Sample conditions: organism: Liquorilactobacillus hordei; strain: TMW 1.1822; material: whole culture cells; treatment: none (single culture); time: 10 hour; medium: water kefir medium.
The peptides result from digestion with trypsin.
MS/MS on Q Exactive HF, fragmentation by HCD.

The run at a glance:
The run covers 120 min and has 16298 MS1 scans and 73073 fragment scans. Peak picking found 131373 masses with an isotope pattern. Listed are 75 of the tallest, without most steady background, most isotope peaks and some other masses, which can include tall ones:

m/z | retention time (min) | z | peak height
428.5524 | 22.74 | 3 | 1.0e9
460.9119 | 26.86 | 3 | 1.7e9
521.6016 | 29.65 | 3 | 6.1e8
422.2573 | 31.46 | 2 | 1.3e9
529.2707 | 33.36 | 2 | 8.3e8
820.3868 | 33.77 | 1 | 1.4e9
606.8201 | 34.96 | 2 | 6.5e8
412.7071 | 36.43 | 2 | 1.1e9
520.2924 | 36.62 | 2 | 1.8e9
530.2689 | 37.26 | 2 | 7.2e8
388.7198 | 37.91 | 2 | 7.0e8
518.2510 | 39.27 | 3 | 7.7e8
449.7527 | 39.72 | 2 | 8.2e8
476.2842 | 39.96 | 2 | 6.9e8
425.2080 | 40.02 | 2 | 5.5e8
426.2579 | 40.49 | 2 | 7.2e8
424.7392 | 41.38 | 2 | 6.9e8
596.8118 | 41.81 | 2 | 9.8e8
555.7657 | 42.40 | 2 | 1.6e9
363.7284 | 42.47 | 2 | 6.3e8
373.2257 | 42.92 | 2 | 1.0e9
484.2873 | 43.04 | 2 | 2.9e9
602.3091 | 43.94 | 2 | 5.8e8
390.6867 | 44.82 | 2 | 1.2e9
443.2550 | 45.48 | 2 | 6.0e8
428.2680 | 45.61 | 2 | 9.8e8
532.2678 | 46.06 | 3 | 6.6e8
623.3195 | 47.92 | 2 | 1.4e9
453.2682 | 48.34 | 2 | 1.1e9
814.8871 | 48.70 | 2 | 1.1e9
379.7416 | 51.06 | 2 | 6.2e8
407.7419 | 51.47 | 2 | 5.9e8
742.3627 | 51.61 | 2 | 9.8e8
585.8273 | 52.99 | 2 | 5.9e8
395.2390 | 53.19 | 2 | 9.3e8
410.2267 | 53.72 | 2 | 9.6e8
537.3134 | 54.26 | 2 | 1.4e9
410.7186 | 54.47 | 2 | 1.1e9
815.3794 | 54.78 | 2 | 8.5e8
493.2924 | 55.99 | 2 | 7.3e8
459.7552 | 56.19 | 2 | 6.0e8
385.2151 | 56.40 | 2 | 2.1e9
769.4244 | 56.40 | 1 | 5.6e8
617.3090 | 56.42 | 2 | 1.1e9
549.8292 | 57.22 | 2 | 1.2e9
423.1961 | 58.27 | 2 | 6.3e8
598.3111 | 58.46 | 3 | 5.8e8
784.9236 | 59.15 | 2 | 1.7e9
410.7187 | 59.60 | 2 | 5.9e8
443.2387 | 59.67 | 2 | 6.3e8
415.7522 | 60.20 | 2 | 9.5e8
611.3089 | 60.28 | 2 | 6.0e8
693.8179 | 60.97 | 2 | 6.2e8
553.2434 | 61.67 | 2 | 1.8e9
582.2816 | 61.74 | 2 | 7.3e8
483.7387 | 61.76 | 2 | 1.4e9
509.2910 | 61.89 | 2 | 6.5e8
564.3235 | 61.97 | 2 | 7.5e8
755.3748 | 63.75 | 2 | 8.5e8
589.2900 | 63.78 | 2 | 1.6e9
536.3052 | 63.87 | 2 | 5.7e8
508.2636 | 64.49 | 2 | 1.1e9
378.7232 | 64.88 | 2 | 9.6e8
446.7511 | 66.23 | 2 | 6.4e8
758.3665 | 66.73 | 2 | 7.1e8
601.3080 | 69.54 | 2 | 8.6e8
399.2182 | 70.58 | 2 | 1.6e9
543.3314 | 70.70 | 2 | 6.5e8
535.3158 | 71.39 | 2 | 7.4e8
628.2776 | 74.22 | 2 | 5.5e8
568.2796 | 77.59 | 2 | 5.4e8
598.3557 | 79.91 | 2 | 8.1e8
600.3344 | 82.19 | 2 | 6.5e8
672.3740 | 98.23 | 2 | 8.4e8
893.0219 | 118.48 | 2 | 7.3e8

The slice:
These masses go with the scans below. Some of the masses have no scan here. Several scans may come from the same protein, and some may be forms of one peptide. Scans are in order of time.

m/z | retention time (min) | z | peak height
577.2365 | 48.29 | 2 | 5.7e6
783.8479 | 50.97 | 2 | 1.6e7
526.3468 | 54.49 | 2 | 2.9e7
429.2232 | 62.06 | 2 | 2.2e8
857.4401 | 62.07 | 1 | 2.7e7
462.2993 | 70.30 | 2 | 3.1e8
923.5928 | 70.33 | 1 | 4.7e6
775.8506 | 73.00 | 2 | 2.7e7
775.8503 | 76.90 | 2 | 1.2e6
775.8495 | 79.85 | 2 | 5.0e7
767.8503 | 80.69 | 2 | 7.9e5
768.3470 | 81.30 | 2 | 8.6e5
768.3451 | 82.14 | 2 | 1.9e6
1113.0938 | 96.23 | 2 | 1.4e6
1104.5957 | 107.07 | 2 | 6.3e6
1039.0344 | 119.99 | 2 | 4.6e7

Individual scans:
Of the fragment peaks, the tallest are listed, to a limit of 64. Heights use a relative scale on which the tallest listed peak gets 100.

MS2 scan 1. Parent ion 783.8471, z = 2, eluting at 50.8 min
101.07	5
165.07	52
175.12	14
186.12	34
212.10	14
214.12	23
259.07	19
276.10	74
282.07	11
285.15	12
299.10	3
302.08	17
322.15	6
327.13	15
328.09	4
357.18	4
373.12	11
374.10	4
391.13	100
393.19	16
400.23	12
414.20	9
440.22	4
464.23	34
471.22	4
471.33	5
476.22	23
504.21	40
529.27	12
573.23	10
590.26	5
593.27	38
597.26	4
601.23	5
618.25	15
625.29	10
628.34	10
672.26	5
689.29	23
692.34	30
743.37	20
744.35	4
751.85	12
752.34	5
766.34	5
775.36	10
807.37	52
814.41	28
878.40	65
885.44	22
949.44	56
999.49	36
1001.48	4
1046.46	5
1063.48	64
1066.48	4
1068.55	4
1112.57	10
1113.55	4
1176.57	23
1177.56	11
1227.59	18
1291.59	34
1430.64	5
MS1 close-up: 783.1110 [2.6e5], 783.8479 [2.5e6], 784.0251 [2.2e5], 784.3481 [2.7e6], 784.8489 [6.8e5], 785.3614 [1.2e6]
Ions assigned:
mz,ion
101.07,imm. Q
175.12,y1
212.10,b2-64
259.07,b2-17
276.10,b2
322.15,y2
327.13,b3-64
357.18,QDL internal
373.12,b3-18
374.10,b3-17
391.13,b3
393.19,y3
400.23,y4-64
414.20,DLNA internal
440.22,b4-64
464.23,y4
471.22,QDLN internal
476.22,a4
504.21,b4
529.27,y5-64
590.26,a5
593.27,y5
601.23,b5-17
618.25,b5
625.29,b6-64
628.34,y6-64
672.26,b6-17
689.29,b6
692.34,y6
743.37,y7-64
751.85,parent-64^2
807.37,y7
814.41,y8-64
878.40,y8
885.44,y9-64
949.44,y9
999.49,y10-64
1046.46,y10-17
1063.48,y10
1112.57,y11-64
1176.57,y11
1227.59,y12-64
1291.59,y12
First choice: M(+15.99)QDLNAADVEAAM(+15.99)R (secure, 99%)
From: Large ribosomal subunit protein uL11 (rplK, A0A3S6QMM6, Liquorilactobacillus hordei)

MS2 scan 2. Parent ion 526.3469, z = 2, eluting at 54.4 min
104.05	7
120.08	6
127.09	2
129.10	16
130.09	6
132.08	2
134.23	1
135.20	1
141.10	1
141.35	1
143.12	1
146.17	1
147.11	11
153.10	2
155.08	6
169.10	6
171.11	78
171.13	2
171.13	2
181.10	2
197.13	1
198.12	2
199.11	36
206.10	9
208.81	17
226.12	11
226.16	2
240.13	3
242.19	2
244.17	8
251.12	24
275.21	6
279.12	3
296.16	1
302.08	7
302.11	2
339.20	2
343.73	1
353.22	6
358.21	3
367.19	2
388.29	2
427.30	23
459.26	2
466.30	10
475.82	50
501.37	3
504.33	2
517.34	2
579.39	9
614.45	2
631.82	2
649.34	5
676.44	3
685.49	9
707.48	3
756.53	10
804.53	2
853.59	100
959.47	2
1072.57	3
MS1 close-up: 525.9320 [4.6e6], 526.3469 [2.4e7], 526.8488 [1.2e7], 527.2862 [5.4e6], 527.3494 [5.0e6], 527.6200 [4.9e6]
Ions assigned:
mz,ion
129.10,y1-18
130.09,y1-17
141.10,PA-28 internal
147.11,y1
169.10,PA internal
171.11,a2
181.10,b2-18
199.11,b2
240.13,PAA internal
242.19,LK internal
275.21,y2
296.16,b3
339.20,a4
353.22,PAAI internal
367.19,b4
388.29,y3
427.30,y8^2
466.30,PAAIL internal
475.82,y9^2
501.37,y4
517.34,parent-18^2
579.39,PAAILL internal
614.45,y5
685.49,y6
756.53,y7
853.59,y8
First choice: TPPAAILLKK (secure, 99%)
From: Large ribosomal subunit protein uL11 (rplK, A0A3S6QMM6, Liquorilactobacillus hordei)

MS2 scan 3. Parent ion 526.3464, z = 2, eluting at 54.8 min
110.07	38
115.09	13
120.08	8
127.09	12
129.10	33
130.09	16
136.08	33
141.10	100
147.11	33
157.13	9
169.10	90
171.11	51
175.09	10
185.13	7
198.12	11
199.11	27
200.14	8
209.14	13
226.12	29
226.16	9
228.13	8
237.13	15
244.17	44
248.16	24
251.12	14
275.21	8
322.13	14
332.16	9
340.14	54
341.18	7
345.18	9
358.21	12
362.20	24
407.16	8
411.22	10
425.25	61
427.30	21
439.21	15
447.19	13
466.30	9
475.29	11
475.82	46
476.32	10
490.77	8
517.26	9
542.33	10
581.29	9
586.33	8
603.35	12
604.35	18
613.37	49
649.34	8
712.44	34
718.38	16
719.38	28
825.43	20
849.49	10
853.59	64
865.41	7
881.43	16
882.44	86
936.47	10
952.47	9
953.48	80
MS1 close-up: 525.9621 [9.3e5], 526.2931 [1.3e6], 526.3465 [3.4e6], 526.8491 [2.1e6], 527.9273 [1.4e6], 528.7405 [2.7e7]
The same precursor as scan 2 and at about the same time. Recurring here: that scan's b2, y1, y2, y8, y8^2 and y9^2.
Ions assigned:
mz,ion
129.10,y1-18
130.09,y1-17
147.11,y1
171.11,a2
199.11,b2
275.21,y2
427.30,y8^2
475.82,y9^2
853.59,y8
First choice: TPPAAILLKK (probable, 90%)
From: Large ribosomal subunit protein uL11 (rplK, A0A3S6QMM6, Liquorilactobacillus hordei)

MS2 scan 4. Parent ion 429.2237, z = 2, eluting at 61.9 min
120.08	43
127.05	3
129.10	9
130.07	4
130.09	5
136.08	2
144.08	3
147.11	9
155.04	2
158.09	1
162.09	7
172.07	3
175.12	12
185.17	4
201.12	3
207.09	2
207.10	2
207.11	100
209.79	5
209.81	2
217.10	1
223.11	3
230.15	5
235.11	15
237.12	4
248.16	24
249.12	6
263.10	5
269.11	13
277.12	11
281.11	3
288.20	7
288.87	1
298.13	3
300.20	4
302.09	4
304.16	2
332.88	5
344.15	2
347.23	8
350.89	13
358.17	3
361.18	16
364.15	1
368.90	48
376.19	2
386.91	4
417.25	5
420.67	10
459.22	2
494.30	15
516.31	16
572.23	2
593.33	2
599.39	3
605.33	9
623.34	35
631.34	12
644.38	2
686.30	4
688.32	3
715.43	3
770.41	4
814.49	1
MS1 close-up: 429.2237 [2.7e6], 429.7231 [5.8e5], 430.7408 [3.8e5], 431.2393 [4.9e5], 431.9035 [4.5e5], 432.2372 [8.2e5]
Ions assigned:
mz,ion
120.08,imm. F
129.10,y1-18
130.09,y1-17
147.11,y1
201.12,VT internal
207.11,a2
217.10,b2-18
230.15,y2-18
235.11,b2
248.16,y2
249.12,FE-28 internal
277.12,FE internal
347.23,y3
358.17,EFV-18 internal
364.15,b3
376.19,EFV internal
494.30,y4
605.33,y5-18
623.34,y5
770.41,y6
First choice: SFEFVTK (secure, 99%)
From: Large ribosomal subunit protein uL11 (rplK, A0A3S6QMM6, Liquorilactobacillus hordei)

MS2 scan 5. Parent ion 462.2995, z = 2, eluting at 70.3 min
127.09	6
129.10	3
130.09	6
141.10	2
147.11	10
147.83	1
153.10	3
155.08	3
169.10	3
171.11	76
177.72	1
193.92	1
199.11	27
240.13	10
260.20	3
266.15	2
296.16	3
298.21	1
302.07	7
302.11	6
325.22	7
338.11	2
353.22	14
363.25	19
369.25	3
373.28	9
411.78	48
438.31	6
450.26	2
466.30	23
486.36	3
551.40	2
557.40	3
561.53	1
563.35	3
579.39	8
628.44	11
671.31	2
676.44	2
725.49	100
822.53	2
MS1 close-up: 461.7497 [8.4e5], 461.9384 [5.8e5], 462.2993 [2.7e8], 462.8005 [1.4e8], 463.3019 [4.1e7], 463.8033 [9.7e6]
Against scan 3, this peptide measures about 128.09 Da lighter. Recurring here: scan 3's b2 and y1. Shifted by that mass, divided by the ion's charge: that scan's y8 to 725.49 (y7 here), y8^2 to 363.25 (y7^2 here), y9^2 to 411.78 (y8^2 here).
Ions assigned:
mz,ion
129.10,y1-18
130.09,y1-17
141.10,PA-28 internal
147.11,y1
169.10,PA internal
171.11,a2
199.11,b2
240.13,PAA internal
260.20,y2
266.15,PPA internal
296.16,b3
298.21,AIL internal
353.22,PAAI internal
363.25,y7^2
369.25,AAIL internal
373.28,y3
411.78,y8^2
466.30,PAAIL internal
486.36,y4
557.40,y5
563.35,PPAAIL internal
579.39,PAAILL internal
628.44,y6
725.49,y7
First choice: TPPAAILLK (secure, 99%)
From: Large ribosomal subunit protein uL11 (rplK, A0A3S6QMM6, Liquorilactobacillus hordei)

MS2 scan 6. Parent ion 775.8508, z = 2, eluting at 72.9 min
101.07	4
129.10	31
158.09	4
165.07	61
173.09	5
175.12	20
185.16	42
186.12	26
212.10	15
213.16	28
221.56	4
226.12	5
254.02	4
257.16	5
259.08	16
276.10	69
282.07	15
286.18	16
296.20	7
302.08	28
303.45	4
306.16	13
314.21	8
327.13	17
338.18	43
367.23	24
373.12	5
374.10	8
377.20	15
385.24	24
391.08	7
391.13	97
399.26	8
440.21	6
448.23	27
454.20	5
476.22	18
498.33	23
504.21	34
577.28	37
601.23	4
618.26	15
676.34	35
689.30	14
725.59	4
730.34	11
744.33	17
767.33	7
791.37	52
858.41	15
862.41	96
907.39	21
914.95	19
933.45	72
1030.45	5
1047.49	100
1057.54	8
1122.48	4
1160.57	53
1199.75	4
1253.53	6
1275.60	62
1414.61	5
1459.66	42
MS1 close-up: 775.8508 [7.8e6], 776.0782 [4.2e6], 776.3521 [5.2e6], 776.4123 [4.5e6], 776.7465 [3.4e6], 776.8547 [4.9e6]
Relative to scan 1, the neutral mass is about 15.99 Da lighter. Shared peaks include that scan's b2, b3, b4, b5, b6 and y1. Shifted by that mass: scan 1's y2 to 306.16, y3 to 377.20, y4 to 448.23, y5 to 577.28, y6 to 676.34.
Ions assigned:
mz,ion
101.07,imm. Q
158.09,y1-17
175.12,y1
212.10,b2-64
259.08,b2-17
276.10,b2
306.16,y2
327.13,b3-64
373.12,b3-18
374.10,b3-17
377.20,y3
391.13,b3
440.21,b4-64
448.23,y4
476.22,a4
504.21,b4
577.28,y5
601.23,b5-17
618.26,b5
676.34,y6
689.30,b6
767.33,parent-17^2
791.37,y7
862.41,y8
933.45,y9
1030.45,y10-17
1047.49,y10
1160.57,y11
1275.60,y12
First choice: M(+15.99)QDLNAADVEAAMR (secure, 99%)
From: Large ribosomal subunit protein uL11 (rplK, A0A3S6QMM6, Liquorilactobacillus hordei)
Likely co-fragmented peptide: VITAIIAGKPQNNVYYQDYR, charge 3, m/z 776.08; its peaks: b2 213.16, b3 314.21, y2 338.18, b4 385.24, b5 498.33, y5 744.33, y6 907.39, y11 1459.66

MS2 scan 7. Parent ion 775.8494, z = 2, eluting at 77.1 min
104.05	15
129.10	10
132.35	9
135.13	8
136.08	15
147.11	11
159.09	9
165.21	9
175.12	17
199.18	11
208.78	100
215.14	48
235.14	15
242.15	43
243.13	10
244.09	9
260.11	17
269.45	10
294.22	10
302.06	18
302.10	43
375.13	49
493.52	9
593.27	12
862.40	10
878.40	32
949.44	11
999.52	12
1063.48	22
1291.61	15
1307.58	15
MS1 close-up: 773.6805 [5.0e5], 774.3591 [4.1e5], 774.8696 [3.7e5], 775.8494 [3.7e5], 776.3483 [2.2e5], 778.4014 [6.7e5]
Against scan 1, the neutral mass is about 16.00 Da lighter. Recurring here: that scan's y1, y5, y8, y9, y10 and y12. Shifted by that mass: scan 1's b2 to 260.11, b3 to 375.13.
Ions assigned:
mz,ion
104.05,imm. M
175.12,y1
260.11,b2
375.13,b3
593.27,y5
878.40,y8
949.44,y9
1063.48,y10
1291.61,y12
First choice: MQDLNAADVEAAM(+15.99)R (secure, 99%)
From: Large ribosomal subunit protein uL11 (rplK, A0A3S6QMM6, Liquorilactobacillus hordei)

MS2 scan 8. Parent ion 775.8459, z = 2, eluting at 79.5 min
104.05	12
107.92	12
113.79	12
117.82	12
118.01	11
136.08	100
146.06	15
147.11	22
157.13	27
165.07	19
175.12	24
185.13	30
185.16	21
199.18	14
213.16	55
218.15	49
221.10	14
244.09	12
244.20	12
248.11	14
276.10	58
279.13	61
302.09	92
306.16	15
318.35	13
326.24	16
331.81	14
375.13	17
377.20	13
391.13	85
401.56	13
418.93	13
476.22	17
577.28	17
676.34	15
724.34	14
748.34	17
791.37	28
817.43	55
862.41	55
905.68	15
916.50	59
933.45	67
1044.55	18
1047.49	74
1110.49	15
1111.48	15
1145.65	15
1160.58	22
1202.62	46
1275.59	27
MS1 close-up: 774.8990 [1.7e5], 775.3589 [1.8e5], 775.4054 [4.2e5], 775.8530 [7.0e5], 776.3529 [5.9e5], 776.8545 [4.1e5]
The same precursor as scan 6, but 7 min later. Shared peaks include that scan's y5, y6, y7, y8, y9, y10, y11 and y12.
Ions assigned:
mz,ion
104.05,imm. M
175.12,y1
248.11,a2
276.10,b2
306.16,y2
377.20,y3
391.13,b3
577.28,y5
676.34,y6
791.37,y7
862.41,y8
933.45,y9
1047.49,y10
1160.58,y11
1275.59,y12
First choice: M(+15.99)QDLNAADVEAAMR (probable, 90%)
From: Large ribosomal subunit protein uL11 (rplK, A0A3S6QMM6, Liquorilactobacillus hordei)

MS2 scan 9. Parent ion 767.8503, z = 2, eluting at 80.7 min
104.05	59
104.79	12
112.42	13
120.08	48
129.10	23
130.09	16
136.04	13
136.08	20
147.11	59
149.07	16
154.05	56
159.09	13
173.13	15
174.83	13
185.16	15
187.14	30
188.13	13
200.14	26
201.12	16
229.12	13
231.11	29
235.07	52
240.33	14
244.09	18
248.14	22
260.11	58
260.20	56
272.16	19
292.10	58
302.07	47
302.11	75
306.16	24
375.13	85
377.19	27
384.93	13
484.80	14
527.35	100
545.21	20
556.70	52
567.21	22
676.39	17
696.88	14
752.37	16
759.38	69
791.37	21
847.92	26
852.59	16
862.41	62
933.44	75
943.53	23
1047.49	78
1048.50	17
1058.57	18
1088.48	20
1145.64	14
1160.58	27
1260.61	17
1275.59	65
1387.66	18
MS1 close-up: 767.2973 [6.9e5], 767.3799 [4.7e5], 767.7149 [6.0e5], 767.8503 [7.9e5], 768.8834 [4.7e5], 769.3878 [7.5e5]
Against scan 8, the neutral mass is about 15.99 Da lighter. Shared peaks include that scan's y2, y3, y7, y8, y9, y10, y11 and y12. Shifted by that mass: scan 8's b2 to 260.11, b3 to 375.13.
Ions assigned:
mz,ion
104.05,imm. M
260.11,b2
306.16,y2
375.13,b3
377.19,y3
791.37,y7
862.41,y8
933.44,y9
1047.49,y10
1160.58,y11
1275.59,y12
First choice: MQDLNAADVEAAMR (secure, 99%)
From: Large ribosomal subunit protein uL11 (rplK, A0A3S6QMM6, Liquorilactobacillus hordei)

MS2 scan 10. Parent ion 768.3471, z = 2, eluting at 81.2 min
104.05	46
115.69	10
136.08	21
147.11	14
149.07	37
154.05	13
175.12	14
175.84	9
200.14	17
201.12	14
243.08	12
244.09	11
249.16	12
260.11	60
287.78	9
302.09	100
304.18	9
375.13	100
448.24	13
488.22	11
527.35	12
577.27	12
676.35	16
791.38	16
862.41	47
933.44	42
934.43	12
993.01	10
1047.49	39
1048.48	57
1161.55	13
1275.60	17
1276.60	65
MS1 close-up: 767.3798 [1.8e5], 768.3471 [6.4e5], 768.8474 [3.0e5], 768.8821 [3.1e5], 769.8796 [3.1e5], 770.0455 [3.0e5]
Compared with scan 9, this peptide measures about 0.99 Da heavier. The peaks in common include that scan's b2, b3, y7, y8 and y9. Shifted by that mass: scan 9's y10 to 1048.48, y12 to 1276.60.
Ions assigned:
mz,ion
104.05,imm. M
175.12,y1
243.08,b2-17
260.11,b2
375.13,b3
448.24,y4
488.22,b4
577.27,y5
676.35,y6
791.38,y7
862.41,y8
933.44,y9
1048.48,y10
1161.55,y11
1276.60,y12
First choice: MQDLN(+0.98)AADVEAAMR (probable, 95%)
From: Large ribosomal subunit protein uL11 (rplK, A0A3S6QMM6, Liquorilactobacillus hordei)

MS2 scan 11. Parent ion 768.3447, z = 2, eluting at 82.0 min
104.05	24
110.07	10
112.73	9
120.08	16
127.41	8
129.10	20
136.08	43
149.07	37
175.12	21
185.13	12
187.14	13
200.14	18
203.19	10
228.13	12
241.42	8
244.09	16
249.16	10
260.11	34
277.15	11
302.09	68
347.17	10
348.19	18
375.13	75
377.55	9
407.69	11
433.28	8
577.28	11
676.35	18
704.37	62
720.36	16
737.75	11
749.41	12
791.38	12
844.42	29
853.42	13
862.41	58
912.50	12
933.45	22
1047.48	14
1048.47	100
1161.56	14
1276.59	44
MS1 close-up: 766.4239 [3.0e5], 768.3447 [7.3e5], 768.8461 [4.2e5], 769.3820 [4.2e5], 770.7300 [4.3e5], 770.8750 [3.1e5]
The same precursor as scan 10. The peaks in common include that scan's y5, y6, y7, y8, y9, y10, y11 and y12.
Ions assigned:
mz,ion
104.05,imm. M
175.12,y1
244.09,QD internal
260.11,b2
375.13,b3
577.28,y5
676.35,y6
791.38,y7
862.41,y8
933.45,y9
1048.47,y10
1161.56,y11
1276.59,y12
First choice: MQDLN(+0.98)AADVEAAMR (secure, 98%)
From: Large ribosomal subunit protein uL11 (rplK, A0A3S6QMM6, Liquorilactobacillus hordei)

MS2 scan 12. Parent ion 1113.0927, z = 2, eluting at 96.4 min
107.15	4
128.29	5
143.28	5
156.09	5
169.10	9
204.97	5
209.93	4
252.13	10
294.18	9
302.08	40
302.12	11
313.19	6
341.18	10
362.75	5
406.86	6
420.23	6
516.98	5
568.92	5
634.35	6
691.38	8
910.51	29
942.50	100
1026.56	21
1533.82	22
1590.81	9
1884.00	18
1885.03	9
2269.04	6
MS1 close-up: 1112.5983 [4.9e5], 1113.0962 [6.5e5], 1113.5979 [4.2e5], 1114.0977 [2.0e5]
Ions assigned:
mz,ion
169.10,PA internal
252.13,b3-18
294.18,PPV internal
313.19,a4
341.18,b4
420.23,b5-18
634.35,b7
691.38,b8
910.51,y19-64^2
942.50,y19^2
1026.56,y21^2
1533.82,y15
1590.81,y16
1884.00,y19
First choice: ATPAPPVGPALGQAGINIM(+15.99)GFTK as its M+1 isotope (uncertain, 60%)
From: Large ribosomal subunit protein uL11 (rplK, A0A3S6QMM6, Liquorilactobacillus hordei), if the peptide is right

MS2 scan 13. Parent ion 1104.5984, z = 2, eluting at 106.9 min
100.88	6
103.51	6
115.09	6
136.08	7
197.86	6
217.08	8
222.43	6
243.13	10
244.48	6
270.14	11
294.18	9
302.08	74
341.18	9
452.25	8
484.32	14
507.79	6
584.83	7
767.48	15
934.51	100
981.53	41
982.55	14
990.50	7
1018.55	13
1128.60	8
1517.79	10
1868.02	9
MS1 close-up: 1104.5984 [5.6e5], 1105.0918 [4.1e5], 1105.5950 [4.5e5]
Ions assigned:
mz,ion
270.14,b3
294.18,PPV internal
341.18,b4
452.25,y4
934.51,y19^2
1018.55,y21^2
1517.79,y15
1868.02,y19
First choice: ATPAPPVGPALGQAGINIMGFTK (uncertain, 60%)
From: Large ribosomal subunit protein uL11 (rplK, A0A3S6QMM6, Liquorilactobacillus hordei), if the peptide is right

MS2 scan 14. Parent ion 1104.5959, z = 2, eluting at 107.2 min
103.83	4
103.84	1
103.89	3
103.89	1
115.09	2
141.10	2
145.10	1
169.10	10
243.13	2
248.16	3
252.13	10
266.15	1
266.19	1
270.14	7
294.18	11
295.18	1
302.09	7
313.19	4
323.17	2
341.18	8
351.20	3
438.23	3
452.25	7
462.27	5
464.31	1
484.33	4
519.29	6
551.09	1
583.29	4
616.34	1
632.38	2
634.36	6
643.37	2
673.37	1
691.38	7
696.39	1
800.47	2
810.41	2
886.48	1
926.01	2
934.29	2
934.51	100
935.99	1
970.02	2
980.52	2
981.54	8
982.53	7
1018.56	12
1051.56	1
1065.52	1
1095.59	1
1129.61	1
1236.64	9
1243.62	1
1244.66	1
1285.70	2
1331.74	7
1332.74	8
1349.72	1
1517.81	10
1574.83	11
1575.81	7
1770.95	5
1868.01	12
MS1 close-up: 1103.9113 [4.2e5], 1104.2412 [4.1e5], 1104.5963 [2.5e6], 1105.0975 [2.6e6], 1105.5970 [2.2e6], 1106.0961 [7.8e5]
Ions assigned:
mz,ion
141.10,PA-28 internal
145.10,a2
169.10,PA internal
248.16,y2
252.13,b3-18
266.15,PAP internal
270.14,b3
294.18,PPV internal
313.19,a4
323.17,b4-18
341.18,b4
351.20,PPVG internal
438.23,b5
452.25,y4
462.27,PAPPV internal
519.29,PAPPVG internal
583.29,y5
616.34,b7-18
634.36,b7
673.37,b8-18
691.38,b8
810.41,y7
926.01,y19-17^2
934.51,y19^2
970.02,y20^2
980.52,y9
1018.56,y21^2
1051.56,y10
1095.59,parent-18^2
1236.64,y12
1285.70,b15
1349.72,y13
1517.81,y15
1574.83,y16
1770.95,y18
1868.01,y19
First choice: ATPAPPVGPALGQAGINIMGFTK (secure, 99%)
From: Large ribosomal subunit protein uL11 (rplK, A0A3S6QMM6, Liquorilactobacillus hordei)

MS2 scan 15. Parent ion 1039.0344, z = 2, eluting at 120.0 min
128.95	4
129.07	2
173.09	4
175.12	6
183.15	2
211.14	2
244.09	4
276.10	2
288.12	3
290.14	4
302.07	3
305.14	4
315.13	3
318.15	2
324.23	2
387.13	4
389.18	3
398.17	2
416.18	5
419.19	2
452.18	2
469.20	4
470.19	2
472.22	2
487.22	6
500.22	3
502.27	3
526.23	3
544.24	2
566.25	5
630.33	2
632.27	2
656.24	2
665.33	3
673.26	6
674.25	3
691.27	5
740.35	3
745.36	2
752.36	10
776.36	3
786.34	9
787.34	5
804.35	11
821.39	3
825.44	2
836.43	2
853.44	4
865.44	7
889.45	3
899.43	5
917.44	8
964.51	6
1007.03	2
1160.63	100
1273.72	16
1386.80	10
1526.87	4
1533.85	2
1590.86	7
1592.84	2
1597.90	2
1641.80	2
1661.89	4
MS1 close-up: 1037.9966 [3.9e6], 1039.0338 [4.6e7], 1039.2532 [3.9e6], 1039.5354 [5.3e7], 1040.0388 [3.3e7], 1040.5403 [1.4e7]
Ions assigned:
mz,ion
129.07,AG internal
173.09,b2
175.12,y1
183.15,IP-28 internal
211.14,IP internal
244.09,DQ internal
276.10,AGM(+15.99) internal
288.12,b3
290.14,y2
315.13,ADQ internal
318.15,GM(+15.99)L internal
324.23,LIP internal
389.18,AGM(+15.99)L internal
398.17,b4-18
416.18,b4
419.19,y3
469.20,b5-18
470.19,b5-17
487.22,b5
526.23,b6-18
544.24,b6
566.25,y4
665.33,y5
673.26,b7-18
674.25,b7-17
691.27,b7
740.35,b8-64
752.36,y6
776.36,a8
786.34,b8-18
787.34,b8-17
804.35,b8
853.44,b9-64
865.44,y7
889.45,a9
899.43,b9-18
917.44,b9
964.51,y8
1007.03,parent-64^2
1160.63,y10
1273.72,y11
1386.80,y12
1526.87,y14-64
1533.85,y13
1590.86,y14
1597.90,y15-64
1661.89,y15
First choice: TADQAGM(+15.99)LIPVVISVFEDR (secure, 99%)
From: Large ribosomal subunit protein uL11 (rplK, A0A3S6QMM6, Liquorilactobacillus hordei)

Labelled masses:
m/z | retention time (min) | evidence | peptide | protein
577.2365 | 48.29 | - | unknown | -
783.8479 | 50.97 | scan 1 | M(+15.99)QDLNAADVEAAM(+15.99)R | rplK
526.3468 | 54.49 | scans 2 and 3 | TPPAAILLKK | rplK
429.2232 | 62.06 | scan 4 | SFEFVTK | rplK
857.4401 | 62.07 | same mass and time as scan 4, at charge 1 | SFEFVTK | rplK
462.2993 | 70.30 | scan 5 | TPPAAILLK | rplK
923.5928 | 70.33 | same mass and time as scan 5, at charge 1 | TPPAAILLK | rplK
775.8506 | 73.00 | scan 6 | M(+15.99)QDLNAADVEAAMR | rplK
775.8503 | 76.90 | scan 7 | MQDLNAADVEAAM(+15.99)R | rplK
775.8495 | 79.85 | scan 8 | M(+15.99)QDLNAADVEAAMR | rplK
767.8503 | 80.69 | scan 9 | MQDLNAADVEAAMR | rplK
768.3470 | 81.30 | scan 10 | MQDLN(+0.98)AADVEAAMR | rplK
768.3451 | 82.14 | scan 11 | MQDLN(+0.98)AADVEAAMR | rplK
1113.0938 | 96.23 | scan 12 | ATPAPPVGPALGQAGINIM(+15.99)GFTK as its M+1 isotope (uncertain) | rplK, if the peptide is right
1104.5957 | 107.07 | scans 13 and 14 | ATPAPPVGPALGQAGINIMGFTK | rplK
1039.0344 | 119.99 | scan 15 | TADQAGM(+15.99)LIPVVISVFEDR | rplK

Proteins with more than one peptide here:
- Scans 1, 2, 3, 4, 5, 6, 7, 8, 9, 10, 11, 14 and 15: 6 peptides of Large ribosomal subunit protein uL11 (rplK, A0A3S6QMM6, Liquorilactobacillus hordei). These scans cover residues 18-40, 46-81 and 113-126 of its 141 residues. Scans 12 and 13 may belong here too.